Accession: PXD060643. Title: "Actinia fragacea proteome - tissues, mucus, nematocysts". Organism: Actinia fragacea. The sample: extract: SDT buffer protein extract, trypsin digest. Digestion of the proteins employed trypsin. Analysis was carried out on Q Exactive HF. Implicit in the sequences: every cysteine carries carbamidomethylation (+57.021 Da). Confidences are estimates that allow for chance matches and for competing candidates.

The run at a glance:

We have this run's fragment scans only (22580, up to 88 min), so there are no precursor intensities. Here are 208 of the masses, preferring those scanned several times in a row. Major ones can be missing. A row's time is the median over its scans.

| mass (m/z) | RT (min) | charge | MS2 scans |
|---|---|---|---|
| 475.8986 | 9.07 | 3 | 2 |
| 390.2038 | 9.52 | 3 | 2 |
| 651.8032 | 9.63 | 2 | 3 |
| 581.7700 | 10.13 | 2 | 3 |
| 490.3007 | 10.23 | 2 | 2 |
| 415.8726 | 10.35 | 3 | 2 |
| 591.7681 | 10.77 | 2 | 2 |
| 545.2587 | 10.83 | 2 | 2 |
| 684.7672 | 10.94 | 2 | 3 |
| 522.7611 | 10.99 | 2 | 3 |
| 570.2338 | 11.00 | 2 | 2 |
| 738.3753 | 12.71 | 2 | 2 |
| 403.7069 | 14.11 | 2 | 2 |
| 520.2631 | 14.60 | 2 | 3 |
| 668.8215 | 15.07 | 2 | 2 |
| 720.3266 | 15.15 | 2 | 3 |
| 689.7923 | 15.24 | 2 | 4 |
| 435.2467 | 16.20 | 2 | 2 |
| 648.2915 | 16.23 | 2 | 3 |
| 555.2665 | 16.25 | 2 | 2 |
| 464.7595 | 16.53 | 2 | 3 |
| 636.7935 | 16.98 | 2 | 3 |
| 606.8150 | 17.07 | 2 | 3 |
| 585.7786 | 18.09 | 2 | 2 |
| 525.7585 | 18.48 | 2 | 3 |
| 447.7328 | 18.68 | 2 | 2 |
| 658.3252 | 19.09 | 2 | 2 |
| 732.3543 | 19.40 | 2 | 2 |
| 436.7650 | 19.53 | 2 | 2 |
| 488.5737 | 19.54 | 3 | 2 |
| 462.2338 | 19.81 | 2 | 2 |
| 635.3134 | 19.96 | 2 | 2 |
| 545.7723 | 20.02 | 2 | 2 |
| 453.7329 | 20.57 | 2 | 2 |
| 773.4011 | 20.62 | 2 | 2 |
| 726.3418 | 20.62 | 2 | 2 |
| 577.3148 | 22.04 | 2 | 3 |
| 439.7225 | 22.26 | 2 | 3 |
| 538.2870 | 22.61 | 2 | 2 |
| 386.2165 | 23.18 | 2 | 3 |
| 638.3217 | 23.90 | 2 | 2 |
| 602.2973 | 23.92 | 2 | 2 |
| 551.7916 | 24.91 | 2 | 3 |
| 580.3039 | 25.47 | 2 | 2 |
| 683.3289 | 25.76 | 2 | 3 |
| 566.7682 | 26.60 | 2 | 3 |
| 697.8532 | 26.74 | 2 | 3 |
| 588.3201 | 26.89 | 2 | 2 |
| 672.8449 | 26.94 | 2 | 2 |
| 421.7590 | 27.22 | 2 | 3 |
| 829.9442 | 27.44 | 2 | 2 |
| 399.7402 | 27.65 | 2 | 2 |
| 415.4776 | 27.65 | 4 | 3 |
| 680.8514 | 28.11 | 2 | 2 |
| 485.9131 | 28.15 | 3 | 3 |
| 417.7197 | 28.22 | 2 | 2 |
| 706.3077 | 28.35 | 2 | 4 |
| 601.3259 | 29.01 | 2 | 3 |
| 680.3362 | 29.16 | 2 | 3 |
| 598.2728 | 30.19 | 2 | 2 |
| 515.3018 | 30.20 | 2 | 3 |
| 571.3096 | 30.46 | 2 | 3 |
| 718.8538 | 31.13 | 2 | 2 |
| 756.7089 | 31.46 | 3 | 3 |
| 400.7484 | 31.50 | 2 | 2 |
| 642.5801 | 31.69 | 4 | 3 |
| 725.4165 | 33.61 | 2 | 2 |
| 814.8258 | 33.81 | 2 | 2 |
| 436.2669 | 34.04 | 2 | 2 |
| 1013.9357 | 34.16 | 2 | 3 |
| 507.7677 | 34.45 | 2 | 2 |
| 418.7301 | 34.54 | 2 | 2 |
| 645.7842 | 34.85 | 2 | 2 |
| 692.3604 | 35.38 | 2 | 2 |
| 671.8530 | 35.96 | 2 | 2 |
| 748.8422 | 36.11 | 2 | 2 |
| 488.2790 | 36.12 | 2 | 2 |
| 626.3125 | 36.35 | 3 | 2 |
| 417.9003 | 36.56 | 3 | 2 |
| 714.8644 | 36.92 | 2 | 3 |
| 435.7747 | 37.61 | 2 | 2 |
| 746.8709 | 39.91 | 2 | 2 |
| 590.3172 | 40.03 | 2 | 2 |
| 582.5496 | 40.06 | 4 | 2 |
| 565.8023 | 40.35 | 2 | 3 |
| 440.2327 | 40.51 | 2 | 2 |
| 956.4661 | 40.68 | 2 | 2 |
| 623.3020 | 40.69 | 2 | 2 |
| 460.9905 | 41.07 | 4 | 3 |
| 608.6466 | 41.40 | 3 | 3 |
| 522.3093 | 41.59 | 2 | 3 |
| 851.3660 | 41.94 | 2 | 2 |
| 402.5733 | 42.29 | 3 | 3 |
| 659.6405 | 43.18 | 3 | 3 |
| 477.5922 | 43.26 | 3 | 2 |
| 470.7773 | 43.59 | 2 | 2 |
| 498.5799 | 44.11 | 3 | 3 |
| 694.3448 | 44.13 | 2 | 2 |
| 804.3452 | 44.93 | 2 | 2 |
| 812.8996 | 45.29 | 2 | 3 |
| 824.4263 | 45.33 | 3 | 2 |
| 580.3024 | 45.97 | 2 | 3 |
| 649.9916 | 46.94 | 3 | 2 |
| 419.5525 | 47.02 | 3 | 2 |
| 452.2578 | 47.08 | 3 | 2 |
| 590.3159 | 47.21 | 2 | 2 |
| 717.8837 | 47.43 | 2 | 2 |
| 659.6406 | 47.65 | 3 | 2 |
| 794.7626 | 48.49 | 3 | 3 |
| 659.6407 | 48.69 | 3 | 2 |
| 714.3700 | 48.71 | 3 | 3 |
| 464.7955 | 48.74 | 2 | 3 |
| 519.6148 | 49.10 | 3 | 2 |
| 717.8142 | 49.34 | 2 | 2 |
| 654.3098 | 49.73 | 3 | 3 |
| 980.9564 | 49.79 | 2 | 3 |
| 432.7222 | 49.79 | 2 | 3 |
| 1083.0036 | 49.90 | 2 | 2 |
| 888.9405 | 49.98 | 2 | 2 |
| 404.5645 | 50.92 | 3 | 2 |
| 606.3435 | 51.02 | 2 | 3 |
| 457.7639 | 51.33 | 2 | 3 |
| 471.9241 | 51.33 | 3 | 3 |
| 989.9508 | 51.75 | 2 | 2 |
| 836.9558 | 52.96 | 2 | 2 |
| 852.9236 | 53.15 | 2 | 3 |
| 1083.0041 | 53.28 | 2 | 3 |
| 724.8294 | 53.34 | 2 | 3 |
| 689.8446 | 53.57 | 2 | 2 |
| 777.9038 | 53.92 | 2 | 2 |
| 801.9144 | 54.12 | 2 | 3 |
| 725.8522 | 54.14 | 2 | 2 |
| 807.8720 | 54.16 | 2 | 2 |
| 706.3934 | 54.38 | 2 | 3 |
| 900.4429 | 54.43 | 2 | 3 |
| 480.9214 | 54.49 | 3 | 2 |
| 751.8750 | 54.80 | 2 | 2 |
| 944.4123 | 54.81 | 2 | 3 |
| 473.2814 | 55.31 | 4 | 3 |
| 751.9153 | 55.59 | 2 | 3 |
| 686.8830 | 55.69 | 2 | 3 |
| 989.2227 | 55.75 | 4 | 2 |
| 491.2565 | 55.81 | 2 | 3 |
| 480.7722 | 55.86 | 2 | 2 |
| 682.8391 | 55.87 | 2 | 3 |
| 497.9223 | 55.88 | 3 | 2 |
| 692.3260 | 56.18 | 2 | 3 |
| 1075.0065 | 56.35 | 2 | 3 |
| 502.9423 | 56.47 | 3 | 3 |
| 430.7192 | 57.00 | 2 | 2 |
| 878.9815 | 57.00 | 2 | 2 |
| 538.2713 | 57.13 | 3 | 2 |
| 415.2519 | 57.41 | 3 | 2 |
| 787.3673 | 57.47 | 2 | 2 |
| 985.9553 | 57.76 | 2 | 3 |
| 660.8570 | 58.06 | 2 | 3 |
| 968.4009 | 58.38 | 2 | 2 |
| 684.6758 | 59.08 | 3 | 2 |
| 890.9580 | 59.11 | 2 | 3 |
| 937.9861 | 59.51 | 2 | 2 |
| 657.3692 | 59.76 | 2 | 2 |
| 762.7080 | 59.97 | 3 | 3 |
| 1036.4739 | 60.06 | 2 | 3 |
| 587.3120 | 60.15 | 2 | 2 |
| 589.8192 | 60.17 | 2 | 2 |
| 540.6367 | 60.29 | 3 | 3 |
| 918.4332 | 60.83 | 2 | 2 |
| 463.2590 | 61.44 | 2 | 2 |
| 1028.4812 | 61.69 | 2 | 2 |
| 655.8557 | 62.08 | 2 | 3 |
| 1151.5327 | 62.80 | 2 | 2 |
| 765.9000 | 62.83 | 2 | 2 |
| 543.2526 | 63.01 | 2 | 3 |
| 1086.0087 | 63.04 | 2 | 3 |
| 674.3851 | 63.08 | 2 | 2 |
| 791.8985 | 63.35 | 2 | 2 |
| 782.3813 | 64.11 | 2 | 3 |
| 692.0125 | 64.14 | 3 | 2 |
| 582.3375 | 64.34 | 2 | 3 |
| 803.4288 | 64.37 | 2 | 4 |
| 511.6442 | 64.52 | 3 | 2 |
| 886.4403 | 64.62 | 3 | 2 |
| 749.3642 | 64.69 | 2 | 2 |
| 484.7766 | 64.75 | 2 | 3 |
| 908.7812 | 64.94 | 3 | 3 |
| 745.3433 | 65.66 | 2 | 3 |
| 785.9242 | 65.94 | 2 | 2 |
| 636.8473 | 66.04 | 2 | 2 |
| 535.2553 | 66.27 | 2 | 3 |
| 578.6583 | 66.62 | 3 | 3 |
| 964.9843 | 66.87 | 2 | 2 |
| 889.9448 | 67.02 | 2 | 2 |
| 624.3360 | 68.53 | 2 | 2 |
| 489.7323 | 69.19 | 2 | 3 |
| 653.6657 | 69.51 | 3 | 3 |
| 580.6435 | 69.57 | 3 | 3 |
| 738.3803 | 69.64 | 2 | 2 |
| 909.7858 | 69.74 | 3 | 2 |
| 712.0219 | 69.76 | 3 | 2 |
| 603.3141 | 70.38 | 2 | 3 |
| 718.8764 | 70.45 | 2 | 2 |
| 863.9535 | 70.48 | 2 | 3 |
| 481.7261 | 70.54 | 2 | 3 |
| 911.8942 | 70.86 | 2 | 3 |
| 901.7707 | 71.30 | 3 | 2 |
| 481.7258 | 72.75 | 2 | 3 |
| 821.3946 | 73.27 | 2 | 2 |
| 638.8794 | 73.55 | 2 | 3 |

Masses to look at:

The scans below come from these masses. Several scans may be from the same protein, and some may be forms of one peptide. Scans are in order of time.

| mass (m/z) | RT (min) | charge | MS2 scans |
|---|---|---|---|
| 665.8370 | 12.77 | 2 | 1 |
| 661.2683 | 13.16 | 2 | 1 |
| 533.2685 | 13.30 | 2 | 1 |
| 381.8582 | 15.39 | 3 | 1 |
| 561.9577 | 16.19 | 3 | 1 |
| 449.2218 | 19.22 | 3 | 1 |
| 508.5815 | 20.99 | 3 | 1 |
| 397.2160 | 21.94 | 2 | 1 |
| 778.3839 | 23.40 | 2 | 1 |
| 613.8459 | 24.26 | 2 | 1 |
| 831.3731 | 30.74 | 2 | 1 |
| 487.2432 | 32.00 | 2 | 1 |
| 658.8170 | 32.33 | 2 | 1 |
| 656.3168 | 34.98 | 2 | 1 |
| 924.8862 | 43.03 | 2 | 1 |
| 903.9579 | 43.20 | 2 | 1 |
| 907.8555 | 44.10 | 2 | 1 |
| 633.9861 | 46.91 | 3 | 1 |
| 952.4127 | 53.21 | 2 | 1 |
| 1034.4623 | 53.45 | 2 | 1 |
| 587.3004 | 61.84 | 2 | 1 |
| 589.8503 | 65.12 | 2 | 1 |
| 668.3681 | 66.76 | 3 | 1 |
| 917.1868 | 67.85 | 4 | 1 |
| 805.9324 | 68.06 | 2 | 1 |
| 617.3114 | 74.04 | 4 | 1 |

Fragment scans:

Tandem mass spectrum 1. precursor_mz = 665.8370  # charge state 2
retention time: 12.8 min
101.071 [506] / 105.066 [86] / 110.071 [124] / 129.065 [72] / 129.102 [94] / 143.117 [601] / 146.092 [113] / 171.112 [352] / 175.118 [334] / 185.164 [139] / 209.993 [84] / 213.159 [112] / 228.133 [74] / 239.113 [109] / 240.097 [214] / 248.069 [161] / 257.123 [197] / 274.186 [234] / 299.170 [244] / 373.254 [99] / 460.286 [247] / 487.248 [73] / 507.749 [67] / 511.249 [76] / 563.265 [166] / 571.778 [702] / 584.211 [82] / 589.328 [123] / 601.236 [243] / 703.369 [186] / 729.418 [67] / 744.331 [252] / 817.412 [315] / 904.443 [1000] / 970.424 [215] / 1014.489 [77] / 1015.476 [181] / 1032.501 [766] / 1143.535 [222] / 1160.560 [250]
Assigned peaks:
175.118,y1
274.186,y2
373.254,y3
460.286,y4
589.328,y5
703.369,y6
817.412,y7
904.443,y8
1032.501,y9
1160.560,y10
171.112,b2
299.170,b3
1014.489,y9-H2O
1015.476,y9-NH3
507.749,y9-H2O^2
1143.535,y10-NH3
571.778,y10-H2O^2
143.117,a2
228.133,int VQ
257.123,int QQ
101.071,Q immonium
Peptide matches:
1) AVQQSNNESVVR, probability 0.99
From: Uncharacterized protein LOC116305352 isoform X1 (LOC116305352, A0A6P8IUW9, Actinia tenebrosa)

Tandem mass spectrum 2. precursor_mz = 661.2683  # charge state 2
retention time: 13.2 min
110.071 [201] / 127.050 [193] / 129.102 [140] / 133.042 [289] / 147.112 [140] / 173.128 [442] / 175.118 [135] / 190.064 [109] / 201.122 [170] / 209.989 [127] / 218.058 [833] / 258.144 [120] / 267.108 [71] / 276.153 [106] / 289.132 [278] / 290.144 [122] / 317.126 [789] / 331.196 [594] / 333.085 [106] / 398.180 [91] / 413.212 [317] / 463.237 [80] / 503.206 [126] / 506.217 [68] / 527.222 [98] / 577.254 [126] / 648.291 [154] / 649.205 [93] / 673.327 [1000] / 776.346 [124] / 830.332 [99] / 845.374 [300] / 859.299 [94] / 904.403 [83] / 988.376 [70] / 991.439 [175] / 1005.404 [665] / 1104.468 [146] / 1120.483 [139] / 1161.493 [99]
Assigned peaks:
147.112,y1
276.153,y2
413.212,y3
673.327,y5
845.374,y7
1005.404,y8
503.206,y8^2
1104.468,y9
1161.493,y10
218.058,b2
317.126,b3
649.205,b6
129.102,y1-H2O
258.144,y2-H2O
988.376,y8-NH3
133.042,a1
190.064,a2
289.132,a3
267.108,int HE
333.085,int CGD
398.180,int PYH
527.222,int PYHE
110.071,H immonium
Peptide matches:
1) CGVCGDPYHEK, probability 0.99
From: Uncharacterized protein LOC116290838 (LOC116290838, A0A6P8HMD9, Actinia tenebrosa)

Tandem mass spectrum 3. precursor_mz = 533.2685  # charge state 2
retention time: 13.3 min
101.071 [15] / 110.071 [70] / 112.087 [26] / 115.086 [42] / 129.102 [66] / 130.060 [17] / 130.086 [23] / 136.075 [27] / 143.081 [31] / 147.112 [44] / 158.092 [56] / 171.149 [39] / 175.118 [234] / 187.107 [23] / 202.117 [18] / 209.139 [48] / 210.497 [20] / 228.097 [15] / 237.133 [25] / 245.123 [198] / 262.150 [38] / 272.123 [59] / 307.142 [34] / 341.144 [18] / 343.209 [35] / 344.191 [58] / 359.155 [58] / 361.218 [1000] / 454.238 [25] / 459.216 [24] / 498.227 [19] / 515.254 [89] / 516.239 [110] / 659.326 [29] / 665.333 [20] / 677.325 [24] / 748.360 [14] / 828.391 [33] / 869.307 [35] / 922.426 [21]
Assigned peaks: no ion series assigned
Peptide matches: no reliable match

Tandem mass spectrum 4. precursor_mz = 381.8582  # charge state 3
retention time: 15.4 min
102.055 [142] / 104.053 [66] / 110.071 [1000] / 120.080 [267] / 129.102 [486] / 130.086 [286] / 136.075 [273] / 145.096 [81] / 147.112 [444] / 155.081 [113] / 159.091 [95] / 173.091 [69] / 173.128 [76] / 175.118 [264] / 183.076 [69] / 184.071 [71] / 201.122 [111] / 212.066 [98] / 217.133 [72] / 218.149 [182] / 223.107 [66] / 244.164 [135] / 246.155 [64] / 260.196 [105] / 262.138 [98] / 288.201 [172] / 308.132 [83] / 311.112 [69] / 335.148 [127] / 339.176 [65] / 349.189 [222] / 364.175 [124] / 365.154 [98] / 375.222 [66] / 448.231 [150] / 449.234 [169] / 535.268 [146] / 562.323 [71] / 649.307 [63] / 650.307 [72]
Assigned peaks:
147.112,y1
262.138,y2
375.222,y3
129.102,y1-H2O
130.086,y1-NH3
364.175,b3-H2O
110.071,H immonium
120.080,F immonium
136.075,Y immonium
Peptide matches:
1) HPFHSYLDK, probability 0.90
From: Reticulon-like protein (LOC116300705, A0A6P8IFF5, Actinia tenebrosa)

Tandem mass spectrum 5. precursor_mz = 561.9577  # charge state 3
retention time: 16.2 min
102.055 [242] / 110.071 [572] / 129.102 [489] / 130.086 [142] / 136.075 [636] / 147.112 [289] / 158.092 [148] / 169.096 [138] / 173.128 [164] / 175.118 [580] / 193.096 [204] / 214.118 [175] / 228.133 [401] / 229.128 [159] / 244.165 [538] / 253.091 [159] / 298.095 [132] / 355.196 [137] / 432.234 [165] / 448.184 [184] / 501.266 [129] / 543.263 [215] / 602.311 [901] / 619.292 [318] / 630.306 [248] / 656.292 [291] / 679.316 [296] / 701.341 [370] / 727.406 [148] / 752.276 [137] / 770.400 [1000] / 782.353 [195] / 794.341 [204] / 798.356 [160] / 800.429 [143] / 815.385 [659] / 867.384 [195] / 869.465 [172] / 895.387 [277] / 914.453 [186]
Assigned peaks:
147.112,y1
244.165,y2
501.266,y4
630.306,y5
701.341,y6
815.385,y7
914.453,y8
602.311,b6
770.400,b8
869.465,b9
129.102,y1-H2O
130.086,y1-NH3
798.356,y7-NH3
355.196,b4-NH3
228.133,b5-H2O^2
169.096,int PA
214.118,int VN
102.055,E immonium
Peptide matches:
1) KSGVTEPAVNAEQEPK, probability 0.99
From: Neurofilament heavy polypeptide-like (LOC116292347, A0A6P8HI19, Actinia tenebrosa)

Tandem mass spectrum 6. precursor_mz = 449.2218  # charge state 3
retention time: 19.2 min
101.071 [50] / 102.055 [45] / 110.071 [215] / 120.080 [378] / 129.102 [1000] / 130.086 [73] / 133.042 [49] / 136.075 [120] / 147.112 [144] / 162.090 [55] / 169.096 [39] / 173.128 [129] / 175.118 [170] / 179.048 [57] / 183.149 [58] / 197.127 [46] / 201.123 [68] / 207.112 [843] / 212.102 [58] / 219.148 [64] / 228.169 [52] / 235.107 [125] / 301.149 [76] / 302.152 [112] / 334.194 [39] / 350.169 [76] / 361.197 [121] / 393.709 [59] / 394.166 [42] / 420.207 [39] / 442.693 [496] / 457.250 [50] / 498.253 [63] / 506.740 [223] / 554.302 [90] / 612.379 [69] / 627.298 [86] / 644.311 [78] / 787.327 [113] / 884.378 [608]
Assigned peaks:
175.118,y1
361.197,y2
498.253,y3
627.298,y4
787.327,y5
394.166,y5^2
884.378,y6
442.693,y6^2
506.740,y7^2
420.207,y9^3
235.107,b2
207.112,a2
228.169,int VK
102.055,E immonium
110.071,H immonium
120.080,F immonium
133.042,C(cam) immonium
Peptide matches:
1) SFVKPCEHWR, probability 0.99
From: UPF0577 protein KIAA1324-like (LOC116295656, A0A6P8HVN7, Actinia tenebrosa)

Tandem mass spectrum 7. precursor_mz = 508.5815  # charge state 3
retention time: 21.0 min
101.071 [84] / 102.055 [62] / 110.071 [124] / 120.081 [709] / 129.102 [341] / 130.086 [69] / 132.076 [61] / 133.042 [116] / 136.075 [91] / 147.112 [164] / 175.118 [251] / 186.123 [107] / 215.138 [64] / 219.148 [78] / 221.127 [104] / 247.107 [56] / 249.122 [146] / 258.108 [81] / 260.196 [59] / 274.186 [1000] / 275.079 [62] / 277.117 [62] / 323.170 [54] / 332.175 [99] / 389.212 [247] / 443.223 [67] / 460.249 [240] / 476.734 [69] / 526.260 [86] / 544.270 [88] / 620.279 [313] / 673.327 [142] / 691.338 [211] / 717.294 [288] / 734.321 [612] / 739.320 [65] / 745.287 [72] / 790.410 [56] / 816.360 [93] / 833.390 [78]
Assigned peaks:
175.118,y1
274.186,y2
389.212,y3
460.249,y4
620.279,y5
734.321,y6
833.390,y7
186.123,b2
443.223,b4
544.270,b5
691.338,b6
790.410,b7
717.294,y6-NH3
816.360,y7-NH3
526.260,b5-H2O
673.327,b6-H2O
221.127,int TF-CO
249.122,int TF
258.108,int QE
275.079,int NC
101.071,Q immonium
102.055,E immonium
120.081,F immonium
133.042,C(cam) immonium
Peptide matches:
1) GKQETFVNCADVR, probability 0.99
From: Uncharacterized protein LOC116290838 (LOC116290838, A0A6P8HMD9, Actinia tenebrosa)

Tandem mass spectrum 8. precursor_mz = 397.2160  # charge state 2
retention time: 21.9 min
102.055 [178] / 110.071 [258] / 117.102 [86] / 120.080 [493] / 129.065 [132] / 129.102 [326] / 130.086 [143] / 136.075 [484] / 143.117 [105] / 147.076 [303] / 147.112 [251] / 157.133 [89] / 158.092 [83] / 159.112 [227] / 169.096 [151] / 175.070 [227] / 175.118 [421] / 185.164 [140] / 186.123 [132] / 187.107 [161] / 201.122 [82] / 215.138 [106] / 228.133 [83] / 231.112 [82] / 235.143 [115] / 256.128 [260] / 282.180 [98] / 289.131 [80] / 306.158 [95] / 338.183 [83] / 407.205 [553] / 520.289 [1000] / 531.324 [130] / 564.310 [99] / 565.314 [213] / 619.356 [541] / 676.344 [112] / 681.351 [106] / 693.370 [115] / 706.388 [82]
Assigned peaks:
175.118,y1
306.158,y2
407.205,y3
520.289,y4
619.356,y5
706.388,y6
175.070,b2
158.092,y1-NH3
289.131,y2-NH3
256.128,b3-H2O
147.076,a2
159.112,int SV-CO
169.096,int SV-H2O
187.107,int SV
215.138,int LT
Peptide matches:
1) SSVLTMR, probability 0.99
From: UPF0577 protein KIAA1324-like (LOC116295656, A0A6P8HVN7, Actinia tenebrosa)

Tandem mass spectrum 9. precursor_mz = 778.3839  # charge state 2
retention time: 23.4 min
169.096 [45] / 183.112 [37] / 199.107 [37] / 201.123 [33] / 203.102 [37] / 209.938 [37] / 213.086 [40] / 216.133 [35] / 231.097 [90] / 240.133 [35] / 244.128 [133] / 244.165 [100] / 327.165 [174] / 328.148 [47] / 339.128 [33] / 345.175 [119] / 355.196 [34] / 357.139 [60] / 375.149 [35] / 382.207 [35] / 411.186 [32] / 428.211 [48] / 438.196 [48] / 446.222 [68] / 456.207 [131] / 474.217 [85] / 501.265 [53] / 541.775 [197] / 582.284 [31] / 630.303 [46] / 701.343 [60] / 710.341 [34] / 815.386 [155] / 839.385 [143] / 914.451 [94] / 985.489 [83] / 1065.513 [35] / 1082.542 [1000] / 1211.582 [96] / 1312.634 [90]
Compared with scan 5, this peptide measures about 128.10 Da lighter. Shared peaks include that scan's y2, y4, y5, y6, y7 and y8. Shifted by that mass: scan 5's b6 to 474.217 (b5 here).
Assigned peaks:
244.165,y2
501.265,y4
630.303,y5
701.343,y6
815.386,y7
914.451,y8
985.489,y9
1082.542,y10
541.775,y10^2
1211.582,y11
1312.634,y12
244.128,b3
345.175,b4
474.217,b5
355.196,y3-H2O
1065.513,y10-NH3
327.165,b4-H2O
456.207,b5-H2O
216.133,a3
446.222,a5
169.096,int PA
183.112,int VT-H2O
201.123,int VT
203.102,int TE-CO
213.086,int TE-H2O
231.097,int TE
328.148,int TEP
382.207,int PAVN
582.284,int PAVNAE
Peptide matches:
1) SGVTEPAVNAEQEPK, probability 0.99
From: Neurofilament heavy polypeptide-like (LOC116292347, A0A6P8HI19, Actinia tenebrosa)

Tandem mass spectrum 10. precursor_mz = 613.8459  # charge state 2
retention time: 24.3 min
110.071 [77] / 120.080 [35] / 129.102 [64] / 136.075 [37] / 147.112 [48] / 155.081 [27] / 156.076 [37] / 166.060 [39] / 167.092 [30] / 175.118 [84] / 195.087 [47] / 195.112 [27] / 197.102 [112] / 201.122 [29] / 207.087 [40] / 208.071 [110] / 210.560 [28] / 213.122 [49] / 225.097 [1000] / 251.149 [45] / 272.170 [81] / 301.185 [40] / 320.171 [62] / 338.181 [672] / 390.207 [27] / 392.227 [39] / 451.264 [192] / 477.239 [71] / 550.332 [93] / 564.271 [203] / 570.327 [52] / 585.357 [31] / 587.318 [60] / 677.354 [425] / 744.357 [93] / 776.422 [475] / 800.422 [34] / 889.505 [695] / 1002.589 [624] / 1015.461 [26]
Assigned peaks:
175.118,y1
390.207,y4
477.239,y5
564.271,y6
677.354,y7
776.422,y8
889.505,y9
1002.589,y10
570.327,y11^2
225.097,b2
338.181,b3
451.264,b4
550.332,b5
207.087,b2-H2O
320.171,b3-H2O
197.102,a2
201.122,int LS
251.149,int HL
110.071,H immonium
Peptide matches:
1) SHLLVLSSGGTR, probability 0.99
From: Uncharacterized protein LOC116290838 (LOC116290838, A0A6P8HMD9, Actinia tenebrosa)

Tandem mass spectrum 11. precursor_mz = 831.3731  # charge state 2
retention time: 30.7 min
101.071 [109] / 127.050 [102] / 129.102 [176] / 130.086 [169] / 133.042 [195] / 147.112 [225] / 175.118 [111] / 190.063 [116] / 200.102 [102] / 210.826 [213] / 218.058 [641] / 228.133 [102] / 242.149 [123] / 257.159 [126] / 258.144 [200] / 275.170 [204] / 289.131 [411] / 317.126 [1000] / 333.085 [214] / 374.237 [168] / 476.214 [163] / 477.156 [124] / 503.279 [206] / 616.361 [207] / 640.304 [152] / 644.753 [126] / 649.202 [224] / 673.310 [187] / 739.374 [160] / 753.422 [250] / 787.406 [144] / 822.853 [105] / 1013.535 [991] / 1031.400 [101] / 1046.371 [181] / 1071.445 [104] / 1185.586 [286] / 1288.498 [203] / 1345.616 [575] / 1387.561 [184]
Assigned peaks:
147.112,y1
275.170,y2
374.237,y3
503.279,y4
616.361,y5
753.422,y6
1013.535,y8
1185.586,y10
1345.616,y11
673.310,y11^2
218.058,b2
317.126,b3
477.156,b4
649.202,b6
1046.371,b9
1288.498,b11
644.753,b11^2
1387.561,b12
129.102,y1-H2O
130.086,y1-NH3
257.159,y2-H2O
258.144,y2-NH3
133.042,a1
190.063,a2
289.131,a3
822.853,p-NH3^2
228.133,int VQ
333.085,int CGD
640.304,int PYHLE
739.374,int PYHLEV
101.071,Q immonium
Peptide matches:
1) CGVCGDPYHLEVQK, probability 0.99
From: Uncharacterized protein LOC116290838 (LOC116290838, A0A6P8HMD9, Actinia tenebrosa)

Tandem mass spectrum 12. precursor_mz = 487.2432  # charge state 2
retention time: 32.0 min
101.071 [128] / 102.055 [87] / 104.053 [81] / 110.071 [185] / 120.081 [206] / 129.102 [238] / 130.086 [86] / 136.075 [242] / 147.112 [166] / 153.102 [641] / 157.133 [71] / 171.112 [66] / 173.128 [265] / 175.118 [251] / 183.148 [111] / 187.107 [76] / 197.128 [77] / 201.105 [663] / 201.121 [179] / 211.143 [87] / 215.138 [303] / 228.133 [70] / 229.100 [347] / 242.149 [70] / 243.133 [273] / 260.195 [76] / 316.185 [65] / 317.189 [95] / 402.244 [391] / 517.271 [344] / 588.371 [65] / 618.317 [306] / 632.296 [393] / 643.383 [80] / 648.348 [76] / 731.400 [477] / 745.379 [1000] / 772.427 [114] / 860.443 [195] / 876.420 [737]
Assigned peaks:
175.118,y1
402.244,y3
517.271,y4
632.296,y5
745.379,y6
876.420,y7
229.100,b2
201.105,a2
228.133,int LN
104.053,M immonium
Peptide matches:
1) PMLDDLNR, probability 0.99
From: Uncharacterized protein LOC116295562 (LOC116295562, A0A6P8I367, Actinia tenebrosa)

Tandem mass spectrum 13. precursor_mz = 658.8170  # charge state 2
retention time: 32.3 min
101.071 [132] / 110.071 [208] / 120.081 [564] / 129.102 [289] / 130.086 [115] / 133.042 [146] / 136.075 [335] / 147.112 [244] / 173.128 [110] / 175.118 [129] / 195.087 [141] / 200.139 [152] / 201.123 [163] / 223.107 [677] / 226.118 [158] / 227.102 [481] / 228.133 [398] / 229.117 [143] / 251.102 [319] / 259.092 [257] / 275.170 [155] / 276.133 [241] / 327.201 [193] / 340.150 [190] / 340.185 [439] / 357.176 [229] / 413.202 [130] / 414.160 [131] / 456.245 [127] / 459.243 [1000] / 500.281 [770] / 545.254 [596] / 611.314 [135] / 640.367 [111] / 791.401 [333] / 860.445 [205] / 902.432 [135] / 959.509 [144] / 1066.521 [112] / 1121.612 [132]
Assigned peaks:
147.112,y1
275.170,y3
500.281,y5
791.401,y7
1066.521,y9
251.102,b2
129.102,y1-H2O
130.086,y1-NH3
611.314,y6-NH3
902.432,y8-NH3
223.107,a2
101.071,Q immonium
120.081,F immonium
136.075,Y immonium
Peptide matches:
1) SYFQYQPQAGK, probability 0.99
From: UPF0577 protein KIAA1324-like (LOC116295656, A0A6P8HVN7, Actinia tenebrosa)

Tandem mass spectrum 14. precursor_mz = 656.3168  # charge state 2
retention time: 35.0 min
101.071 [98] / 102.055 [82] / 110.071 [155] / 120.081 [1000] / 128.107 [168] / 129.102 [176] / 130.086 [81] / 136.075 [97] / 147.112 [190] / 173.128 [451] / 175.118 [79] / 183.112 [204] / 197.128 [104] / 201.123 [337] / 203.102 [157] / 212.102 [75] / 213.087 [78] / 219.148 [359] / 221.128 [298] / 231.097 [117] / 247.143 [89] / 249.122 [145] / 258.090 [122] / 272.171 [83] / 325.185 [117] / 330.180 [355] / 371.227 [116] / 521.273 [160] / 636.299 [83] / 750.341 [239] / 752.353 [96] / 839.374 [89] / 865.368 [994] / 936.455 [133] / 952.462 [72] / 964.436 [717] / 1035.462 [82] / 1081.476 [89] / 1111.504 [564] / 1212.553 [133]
Assigned peaks:
147.112,y1
521.273,y4
636.299,y5
750.341,y6
865.368,y7
964.436,y8
1111.504,y9
1212.553,y10
201.123,b2
129.102,y1-H2O
130.086,y1-NH3
183.112,b2-H2O
330.180,b3-H2O
173.128,a2
219.148,int FV-CO
221.128,int TF-CO
247.143,int FV
249.122,int TF
120.081,F immonium
Peptide matches:
1) VTFVDNDCTLK, probability 0.99
From: UPF0577 protein KIAA1324-like (LOC116295656, A0A6P8HVN7, Actinia tenebrosa)

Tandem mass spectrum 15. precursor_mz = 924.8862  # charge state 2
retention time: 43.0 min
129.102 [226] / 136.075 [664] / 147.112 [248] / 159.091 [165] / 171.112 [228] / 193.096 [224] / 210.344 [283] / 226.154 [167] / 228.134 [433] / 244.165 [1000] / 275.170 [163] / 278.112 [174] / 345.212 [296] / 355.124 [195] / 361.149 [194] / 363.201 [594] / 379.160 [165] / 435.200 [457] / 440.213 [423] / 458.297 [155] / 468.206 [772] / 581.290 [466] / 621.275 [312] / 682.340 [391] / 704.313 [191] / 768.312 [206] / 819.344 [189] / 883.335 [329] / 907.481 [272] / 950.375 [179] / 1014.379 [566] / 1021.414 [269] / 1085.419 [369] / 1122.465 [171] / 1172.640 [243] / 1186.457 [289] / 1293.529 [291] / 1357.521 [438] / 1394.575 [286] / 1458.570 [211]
Assigned peaks:
147.112,y1
275.170,y2
435.200,y3
621.275,y4
768.312,y5
883.335,y6
1014.379,y7
1085.419,y8
1186.457,y9
1357.521,y11
1458.570,y12
171.112,b2
228.134,b3
129.102,y1-H2O
704.313,y5-CH4SO
819.344,y6-CH4SO
950.375,y7-CH4SO
1021.414,y8-CH4SO
1122.465,y9-CH4SO
1293.529,y11-CH4SO
1394.575,y12-CH4SO
278.112,int GGY
379.160,int GGYT
136.075,Y immonium
159.091,W immonium
Peptide matches:
1) IGGYTGNTAMDM[Oxidation]WCQK, probability 0.99
From: Uncharacterized protein LOC116290838 (LOC116290838, A0A6P8HMD9, Actinia tenebrosa)

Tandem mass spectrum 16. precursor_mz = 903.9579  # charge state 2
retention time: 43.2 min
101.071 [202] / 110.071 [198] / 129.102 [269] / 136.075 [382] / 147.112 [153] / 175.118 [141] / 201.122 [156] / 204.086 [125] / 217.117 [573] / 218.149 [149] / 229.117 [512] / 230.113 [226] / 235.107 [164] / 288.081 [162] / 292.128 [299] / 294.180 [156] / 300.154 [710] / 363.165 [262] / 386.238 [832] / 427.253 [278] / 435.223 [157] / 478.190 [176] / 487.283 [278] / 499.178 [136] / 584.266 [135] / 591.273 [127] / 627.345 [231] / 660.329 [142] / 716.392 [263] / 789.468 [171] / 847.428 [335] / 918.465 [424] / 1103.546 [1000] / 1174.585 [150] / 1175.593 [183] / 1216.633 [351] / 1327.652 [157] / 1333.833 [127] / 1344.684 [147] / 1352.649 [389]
Assigned peaks:
147.112,y1
218.149,y2
386.238,y4
487.283,y5
716.392,y7
847.428,y8
918.465,y9
1103.546,y11
1216.633,y12
1344.684,y13
229.117,b2
300.154,b3
591.273,b5
129.102,y1-H2O
1327.652,y13-NH3
201.122,a2
230.113,int TQ
235.107,int AY
292.128,int YQ
363.165,int AYQ
101.071,Q immonium
136.075,Y immonium
Peptide matches:
1) VEAYQLGQAMTQTPAAK, probability 0.99
From: Uncharacterized protein LOC116295562 (LOC116295562, A0A6P8I367, Actinia tenebrosa)

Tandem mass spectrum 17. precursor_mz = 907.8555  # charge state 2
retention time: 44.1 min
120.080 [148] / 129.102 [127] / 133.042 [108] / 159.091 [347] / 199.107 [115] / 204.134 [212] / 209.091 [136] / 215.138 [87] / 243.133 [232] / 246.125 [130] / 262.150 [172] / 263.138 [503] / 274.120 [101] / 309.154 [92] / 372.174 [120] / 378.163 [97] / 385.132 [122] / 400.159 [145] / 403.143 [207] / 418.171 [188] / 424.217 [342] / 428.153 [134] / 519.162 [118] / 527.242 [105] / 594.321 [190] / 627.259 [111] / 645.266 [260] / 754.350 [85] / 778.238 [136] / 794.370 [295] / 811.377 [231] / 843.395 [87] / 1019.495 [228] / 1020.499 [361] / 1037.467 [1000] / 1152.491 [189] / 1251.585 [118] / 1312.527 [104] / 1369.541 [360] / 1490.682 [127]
Assigned peaks:
204.134,y2
424.217,y4
594.321,y6
754.350,y7
811.377,y8
1037.467,y10
1152.491,y11
1312.527,y12
778.238,b6
129.102,y1-H2O
133.042,C(cam) immonium
159.091,W immonium
Peptide matches:
1) NSWDCDPEGCGLGYGK, probability 0.99
From: Uncharacterized protein LOC116290838 (LOC116290838, A0A6P8HMD9, Actinia tenebrosa)

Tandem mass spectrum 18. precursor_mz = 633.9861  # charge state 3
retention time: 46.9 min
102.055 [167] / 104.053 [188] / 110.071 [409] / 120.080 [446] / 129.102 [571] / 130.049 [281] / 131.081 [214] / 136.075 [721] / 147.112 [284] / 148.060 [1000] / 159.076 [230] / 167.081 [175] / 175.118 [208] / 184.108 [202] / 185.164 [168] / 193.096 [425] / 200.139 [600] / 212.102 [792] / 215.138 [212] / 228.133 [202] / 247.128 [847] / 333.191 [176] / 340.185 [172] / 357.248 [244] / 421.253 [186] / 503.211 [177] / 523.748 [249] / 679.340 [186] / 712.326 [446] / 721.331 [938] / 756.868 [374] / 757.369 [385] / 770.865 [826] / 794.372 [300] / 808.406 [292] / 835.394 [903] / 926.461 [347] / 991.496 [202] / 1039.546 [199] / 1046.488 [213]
Assigned peaks:
175.118,y1
421.253,y3
808.406,y6
679.340,b7
794.372,b8
110.071,H immonium
120.080,F immonium
Peptide matches:
1) VSGNHLADIGQCNLVFR, probability 0.75
From: UPF0577 protein KIAA1324-like (LOC116295656, A0A6P8HVN7, Actinia tenebrosa), if the peptide is right

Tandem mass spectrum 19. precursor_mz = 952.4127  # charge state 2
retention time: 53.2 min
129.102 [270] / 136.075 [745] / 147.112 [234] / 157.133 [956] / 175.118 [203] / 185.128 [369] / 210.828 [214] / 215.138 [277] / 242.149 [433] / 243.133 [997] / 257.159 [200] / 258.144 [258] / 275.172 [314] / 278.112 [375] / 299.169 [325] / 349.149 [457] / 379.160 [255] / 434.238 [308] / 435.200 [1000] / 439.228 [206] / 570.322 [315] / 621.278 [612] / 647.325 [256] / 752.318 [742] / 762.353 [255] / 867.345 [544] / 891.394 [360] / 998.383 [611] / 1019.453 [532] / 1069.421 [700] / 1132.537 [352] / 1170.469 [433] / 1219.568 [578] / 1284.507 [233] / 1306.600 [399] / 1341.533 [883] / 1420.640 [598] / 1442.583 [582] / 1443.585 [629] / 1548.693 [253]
Relative to scan 15, this peptide measures about 55.05 Da heavier. The peaks in common include that scan's y1, y2, y3 and y4. Moved by the same mass: that scan's y7 to 1069.421 (y8 here).
Assigned peaks:
147.112,y1
275.172,y2
435.200,y3
621.278,y4
752.318,y5
867.345,y6
998.383,y7
1069.421,y8
1170.469,y9
1284.507,y10
1341.533,y11
1442.583,y12
185.128,b2
242.149,b3
299.169,b4
129.102,y1-H2O
257.159,y2-H2O
258.144,y2-NH3
1019.453,b11-H2O
157.133,a2
278.112,int GGY
379.160,int GGYT
136.075,Y immonium
1443.585,y12 isotope
Peptide matches:
1) AIGGYTGNTAMDMWCQK, probability 0.99
From: Uncharacterized protein LOC116290838 (LOC116290838, A0A6P8HMD9, Actinia tenebrosa)

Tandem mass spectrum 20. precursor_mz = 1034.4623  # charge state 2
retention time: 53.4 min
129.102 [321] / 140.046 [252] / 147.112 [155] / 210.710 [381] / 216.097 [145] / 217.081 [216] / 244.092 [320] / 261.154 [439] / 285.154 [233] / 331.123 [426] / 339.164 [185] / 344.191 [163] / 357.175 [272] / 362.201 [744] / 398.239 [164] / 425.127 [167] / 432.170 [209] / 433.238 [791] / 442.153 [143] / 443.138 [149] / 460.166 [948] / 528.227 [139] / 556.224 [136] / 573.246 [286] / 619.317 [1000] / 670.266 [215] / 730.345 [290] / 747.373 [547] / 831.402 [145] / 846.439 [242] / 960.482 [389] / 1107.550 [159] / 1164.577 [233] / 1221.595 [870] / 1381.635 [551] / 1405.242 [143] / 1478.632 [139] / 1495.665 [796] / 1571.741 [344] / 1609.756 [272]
Assigned peaks:
147.112,y1
261.154,y2
362.201,y3
433.238,y4
619.317,y5
747.373,y6
846.439,y7
960.482,y8
1107.550,y9
1164.577,y10
1221.595,y11
1381.635,y12
1495.665,y13
217.081,b2
331.123,b3
460.166,b4
573.246,b5
129.102,y1-H2O
344.191,y3-H2O
730.345,y6-NH3
1478.632,y13-NH3
442.153,b4-H2O
443.138,b4-NH3
556.224,b5-NH3
670.266,b6-NH3
432.170,a4
216.097,int TN
244.092,int NE
339.164,int NEL-H2O
357.175,int NEL
Peptide matches:
1) TDNELNCGGFNVQWATNK, probability 0.99
From: Uncharacterized protein LOC116290838 (LOC116290838, A0A6P8HMD9, Actinia tenebrosa)

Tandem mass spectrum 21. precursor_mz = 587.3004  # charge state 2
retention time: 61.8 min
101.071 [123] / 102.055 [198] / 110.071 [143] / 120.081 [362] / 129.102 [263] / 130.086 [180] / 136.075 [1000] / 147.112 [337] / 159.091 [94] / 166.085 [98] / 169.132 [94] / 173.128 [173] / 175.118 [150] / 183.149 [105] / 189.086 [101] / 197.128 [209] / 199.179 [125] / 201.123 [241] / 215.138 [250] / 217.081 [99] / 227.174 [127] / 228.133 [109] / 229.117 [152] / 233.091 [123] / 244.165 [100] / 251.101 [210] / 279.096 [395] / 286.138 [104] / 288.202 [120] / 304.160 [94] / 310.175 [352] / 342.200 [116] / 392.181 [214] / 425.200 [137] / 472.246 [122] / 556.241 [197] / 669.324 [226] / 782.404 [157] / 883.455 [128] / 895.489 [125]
Assigned peaks:
147.112,y1
310.175,y2
425.200,y3
556.241,y4
669.324,y5
782.404,y6
895.489,y7
279.096,b2
392.181,b3
129.102,y1-H2O
130.086,y1-NH3
251.101,a2
199.179,int LL-CO
201.123,int DL-CO
227.174,int LL
229.117,int DL
342.200,int DLL
136.075,Y immonium
Peptide matches:
1) YDLLIMDYK, probability 0.90
From: Poly [ADP-ribose] polymerase (LOC116300988, A0A6P8IGL5, Actinia tenebrosa)

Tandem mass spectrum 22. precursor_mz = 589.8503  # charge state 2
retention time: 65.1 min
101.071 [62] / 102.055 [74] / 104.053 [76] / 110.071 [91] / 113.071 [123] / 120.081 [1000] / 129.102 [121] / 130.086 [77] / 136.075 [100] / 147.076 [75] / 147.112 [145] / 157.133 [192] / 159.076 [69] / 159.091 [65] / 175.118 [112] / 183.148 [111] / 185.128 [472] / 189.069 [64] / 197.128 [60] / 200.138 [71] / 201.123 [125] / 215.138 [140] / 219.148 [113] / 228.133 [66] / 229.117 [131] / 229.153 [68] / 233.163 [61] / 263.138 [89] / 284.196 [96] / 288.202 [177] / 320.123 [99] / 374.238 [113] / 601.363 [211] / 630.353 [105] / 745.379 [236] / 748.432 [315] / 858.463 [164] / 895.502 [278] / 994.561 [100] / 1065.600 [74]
Assigned peaks:
147.112,y1
374.238,y3
601.363,y6
748.432,y7
895.502,y8
994.561,y9
1065.600,y10
185.128,b2
284.196,b3
129.102,y1-H2O
130.086,y1-NH3
157.133,a2
200.138,int IN-CO
228.133,int IN
120.081,F immonium
Peptide matches:
1) IAVFFGGINIK, probability 0.99
From: RNA helicase (LOC116303995, A0A6P8IRB1, Actinia tenebrosa)

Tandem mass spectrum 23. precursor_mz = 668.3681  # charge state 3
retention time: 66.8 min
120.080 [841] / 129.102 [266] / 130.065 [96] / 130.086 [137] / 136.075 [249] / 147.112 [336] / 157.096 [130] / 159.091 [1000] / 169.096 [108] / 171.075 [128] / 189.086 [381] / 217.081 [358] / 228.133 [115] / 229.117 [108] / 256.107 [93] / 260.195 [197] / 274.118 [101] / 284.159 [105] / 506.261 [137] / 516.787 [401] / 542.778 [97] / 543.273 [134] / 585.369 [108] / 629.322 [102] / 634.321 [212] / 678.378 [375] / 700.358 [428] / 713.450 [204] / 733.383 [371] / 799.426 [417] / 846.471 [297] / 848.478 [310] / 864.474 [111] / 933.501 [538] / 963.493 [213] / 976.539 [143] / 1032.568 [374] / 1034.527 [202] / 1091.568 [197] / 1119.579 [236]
Assigned peaks:
147.112,y1
260.195,y2
678.378,y6
799.426,b7
129.102,y1-H2O
130.086,y1-NH3
Peptide matches:
1) MQLLEALGDIQIAVTM[Oxidation]LK, probability 0.40
From: Poly [ADP-ribose] polymerase (LOC116300988, A0A6P8IGL5, Actinia tenebrosa), if the peptide is right

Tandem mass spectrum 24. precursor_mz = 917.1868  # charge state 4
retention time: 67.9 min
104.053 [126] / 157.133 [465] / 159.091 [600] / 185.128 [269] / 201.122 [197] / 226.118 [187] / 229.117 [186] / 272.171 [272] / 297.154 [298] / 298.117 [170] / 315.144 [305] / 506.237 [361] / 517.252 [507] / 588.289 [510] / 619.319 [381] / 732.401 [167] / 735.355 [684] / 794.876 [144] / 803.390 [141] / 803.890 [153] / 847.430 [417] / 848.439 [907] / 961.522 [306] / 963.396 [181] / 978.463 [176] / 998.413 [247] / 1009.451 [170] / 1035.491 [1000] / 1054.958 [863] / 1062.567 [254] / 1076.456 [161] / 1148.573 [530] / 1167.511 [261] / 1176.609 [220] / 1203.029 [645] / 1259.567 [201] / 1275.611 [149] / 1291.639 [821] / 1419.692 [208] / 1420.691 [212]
Assigned peaks:
506.237,y4
619.319,y5
732.401,y6
847.430,y7
978.463,y8
1035.491,y9
1148.573,y10
185.128,b2
998.413,b17^2
1054.958,b18^2
1167.511,b20^2
1203.029,b21^2
1259.567,b22^2
201.122,y2-NH3
157.133,a2
226.118,int PQ
297.154,int PQA
104.053,M immonium
Peptide matches:
1) AIVDCGFEHPSEVQHECIPQAILGMDIICQAK, probability 0.90
From: RNA helicase (LOC116303995, A0A6P8IRB1, Actinia tenebrosa)
Probably co-isolated: VEWQDNTILFAGGMPR, charge 2, m/z 917.45; its peaks: b2 229.117, y2 272.171, y5 517.252, y6 588.289, y7 735.355, y8 848.439, y9 961.522, y10 1062.567, y11 1176.609, y12 1291.639, y13 1419.692

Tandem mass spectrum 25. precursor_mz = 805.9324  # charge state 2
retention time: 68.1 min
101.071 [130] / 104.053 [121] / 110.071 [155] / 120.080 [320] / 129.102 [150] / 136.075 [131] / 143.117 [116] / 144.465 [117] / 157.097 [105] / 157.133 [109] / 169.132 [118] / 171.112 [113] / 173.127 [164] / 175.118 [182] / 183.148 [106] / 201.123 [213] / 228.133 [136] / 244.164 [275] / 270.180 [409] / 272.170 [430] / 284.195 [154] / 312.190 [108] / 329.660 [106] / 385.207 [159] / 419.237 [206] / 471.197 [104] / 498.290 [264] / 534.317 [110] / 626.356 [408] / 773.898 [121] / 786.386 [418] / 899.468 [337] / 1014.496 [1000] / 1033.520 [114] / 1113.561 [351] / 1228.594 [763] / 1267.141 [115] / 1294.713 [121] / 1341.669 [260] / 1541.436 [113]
Assigned peaks:
175.118,y1
272.170,y2
626.356,y6
786.386,y7
899.468,y8
1014.496,y9
1113.561,y10
1228.594,y11
1341.669,y12
157.097,b2
270.180,b3
498.290,b5
129.102,a2
143.117,int GL-CO
171.112,int GL
173.127,int SI-CO
201.123,int SI
284.195,int GLL
Peptide matches:
1) VGLLDVDLCGPSIPR, probability 0.99
From: Cytosolic Fe-S cluster assembly factor NUBP2 homolog (LOC116291031, A0A6P8HC59, Actinia tenebrosa)

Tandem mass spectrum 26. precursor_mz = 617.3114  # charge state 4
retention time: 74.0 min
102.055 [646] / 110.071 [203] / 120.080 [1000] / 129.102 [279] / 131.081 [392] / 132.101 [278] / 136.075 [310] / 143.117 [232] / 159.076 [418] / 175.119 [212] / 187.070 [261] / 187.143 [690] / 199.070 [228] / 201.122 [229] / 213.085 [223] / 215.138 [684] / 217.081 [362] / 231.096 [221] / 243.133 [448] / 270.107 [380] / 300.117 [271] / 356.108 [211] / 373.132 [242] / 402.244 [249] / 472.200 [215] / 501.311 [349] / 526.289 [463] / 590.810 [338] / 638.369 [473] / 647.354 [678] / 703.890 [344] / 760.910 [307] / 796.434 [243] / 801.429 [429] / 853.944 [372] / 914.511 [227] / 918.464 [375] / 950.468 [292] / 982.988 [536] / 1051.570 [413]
Assigned peaks:
175.119,y1
402.244,y3
501.311,y4
638.369,y5
801.429,y6
914.511,y7
1051.570,y8
526.289,y8^2
590.810,y9^2
647.354,y10^2
703.890,y11^2
760.910,y12^2
796.434,y13^2
853.944,y14^2
918.464,y15^2
982.988,y16^2
159.076,b2
270.107,b3-H2O
131.081,a2
187.070,int DA
187.143,int TL-CO
199.070,int SE-H2O
213.085,int ET-H2O
215.138,int TL
217.081,int SE
231.096,int ET
243.133,int LE
102.055,E immonium
110.071,H immonium
136.075,Y immonium
Peptide matches:
1) ASETLEEDANLLEHLYHVINR, probability 0.99
From: Uncharacterized protein LOC116293699 (LOC116293699, A0A6P8HKW3, Actinia tenebrosa)

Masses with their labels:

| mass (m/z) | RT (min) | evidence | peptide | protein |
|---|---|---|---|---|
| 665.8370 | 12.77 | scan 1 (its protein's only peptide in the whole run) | AVQQSNNESVVR | Uncharacterized protein LOC116305352 isoform X1 (A0A6P8IUW9) (rests on one peptide) |
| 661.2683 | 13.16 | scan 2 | CGVCGDPYHEK | Uncharacterized protein LOC116290838 (A0A6P8HMD9) |
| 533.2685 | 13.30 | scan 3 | unknown | - |
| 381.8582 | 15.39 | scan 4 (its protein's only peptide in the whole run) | HPFHSYLDK | Reticulon-like protein (A0A6P8IFF5) (rests on one peptide) |
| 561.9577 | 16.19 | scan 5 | KSGVTEPAVNAEQEPK | Neurofilament heavy polypeptide-like (A0A6P8HI19) |
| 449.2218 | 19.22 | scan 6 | SFVKPCEHWR | UPF0577 protein KIAA1324-like (A0A6P8HVN7) |
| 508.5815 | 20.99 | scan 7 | GKQETFVNCADVR | Uncharacterized protein LOC116290838 (A0A6P8HMD9) |
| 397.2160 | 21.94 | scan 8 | SSVLTMR | UPF0577 protein KIAA1324-like (A0A6P8HVN7) |
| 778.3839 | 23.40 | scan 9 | SGVTEPAVNAEQEPK | Neurofilament heavy polypeptide-like (A0A6P8HI19) |
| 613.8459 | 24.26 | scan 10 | SHLLVLSSGGTR | Uncharacterized protein LOC116290838 (A0A6P8HMD9) |
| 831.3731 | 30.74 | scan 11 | CGVCGDPYHLEVQK | Uncharacterized protein LOC116290838 (A0A6P8HMD9) |
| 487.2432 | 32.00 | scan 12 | PMLDDLNR | Uncharacterized protein LOC116295562 (A0A6P8I367) |
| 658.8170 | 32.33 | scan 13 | SYFQYQPQAGK | UPF0577 protein KIAA1324-like (A0A6P8HVN7) |
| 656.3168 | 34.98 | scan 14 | VTFVDNDCTLK | UPF0577 protein KIAA1324-like (A0A6P8HVN7) |
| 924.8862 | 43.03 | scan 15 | IGGYTGNTAMDM[Oxidation]WCQK | Uncharacterized protein LOC116290838 (A0A6P8HMD9) |
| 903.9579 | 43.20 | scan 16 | VEAYQLGQAMTQTPAAK | Uncharacterized protein LOC116295562 (A0A6P8I367) |
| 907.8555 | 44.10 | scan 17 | NSWDCDPEGCGLGYGK | Uncharacterized protein LOC116290838 (A0A6P8HMD9) |
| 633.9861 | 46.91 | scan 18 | VSGNHLADIGQCNLVFR (uncertain) | UPF0577 protein KIAA1324-like (A0A6P8HVN7), if the peptide is right |
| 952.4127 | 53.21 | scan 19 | AIGGYTGNTAMDMWCQK | Uncharacterized protein LOC116290838 (A0A6P8HMD9) |
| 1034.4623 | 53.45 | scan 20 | TDNELNCGGFNVQWATNK | Uncharacterized protein LOC116290838 (A0A6P8HMD9) |
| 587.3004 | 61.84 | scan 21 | YDLLIMDYK | Poly [ADP-ribose] polymerase (A0A6P8IGL5) |
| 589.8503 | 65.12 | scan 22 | IAVFFGGINIK | RNA helicase (A0A6P8IRB1) |
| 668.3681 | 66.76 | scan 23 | MQLLEALGDIQIAVTM[Oxidation]LK (only a guess) | Poly [ADP-ribose] polymerase (A0A6P8IGL5), if the peptide is right |
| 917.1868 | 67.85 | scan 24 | AIVDCGFEHPSEVQHECIPQAILGMDIICQAK | RNA helicase (A0A6P8IRB1) |
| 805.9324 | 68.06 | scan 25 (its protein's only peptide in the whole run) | VGLLDVDLCGPSIPR | Cytosolic Fe-S cluster assembly factor NUBP2 homolog (A0A6P8HC59) (rests on one peptide) |
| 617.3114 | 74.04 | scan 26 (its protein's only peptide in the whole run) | ASETLEEDANLLEHLYHVINR | Uncharacterized protein LOC116293699 (A0A6P8HKW3) (rests on one peptide) |

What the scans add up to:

- Scans 2, 7, 10, 11, 15, 17, 19 and 20: 8 peptides of Uncharacterized protein LOC116290838 (LOC116290838, A0A6P8HMD9, Actinia tenebrosa). These scans cover residues 50-67, 70-80, 184-210, 254-270, 367-380 and 434-445 of its 576 residues.
- Scans 5 and 9: 2 peptides of Neurofilament heavy polypeptide-like (LOC116292347, A0A6P8HI19, Actinia tenebrosa). These scans cover residues 91-106 of its 139 residues.
- Scans 6, 8, 13 and 14: 4 peptides of UPF0577 protein KIAA1324-like (LOC116295656, A0A6P8HVN7, Actinia tenebrosa). These scans cover residues 46-56, 125-134, 154-160 and 282-292 of its 994 residues. Scan 18 may belong here too.
- Scans 12 and 16: 2 peptides of Uncharacterized protein LOC116295562 (LOC116295562, A0A6P8I367, Actinia tenebrosa). These scans cover residues 33-40 and 233-249 of its 280 residues.
- Scans 22 and 24: 2 peptides of RNA helicase (LOC116303995, A0A6P8IRB1, Actinia tenebrosa). These scans cover residues 61-92 and 147-157 of its 430 residues.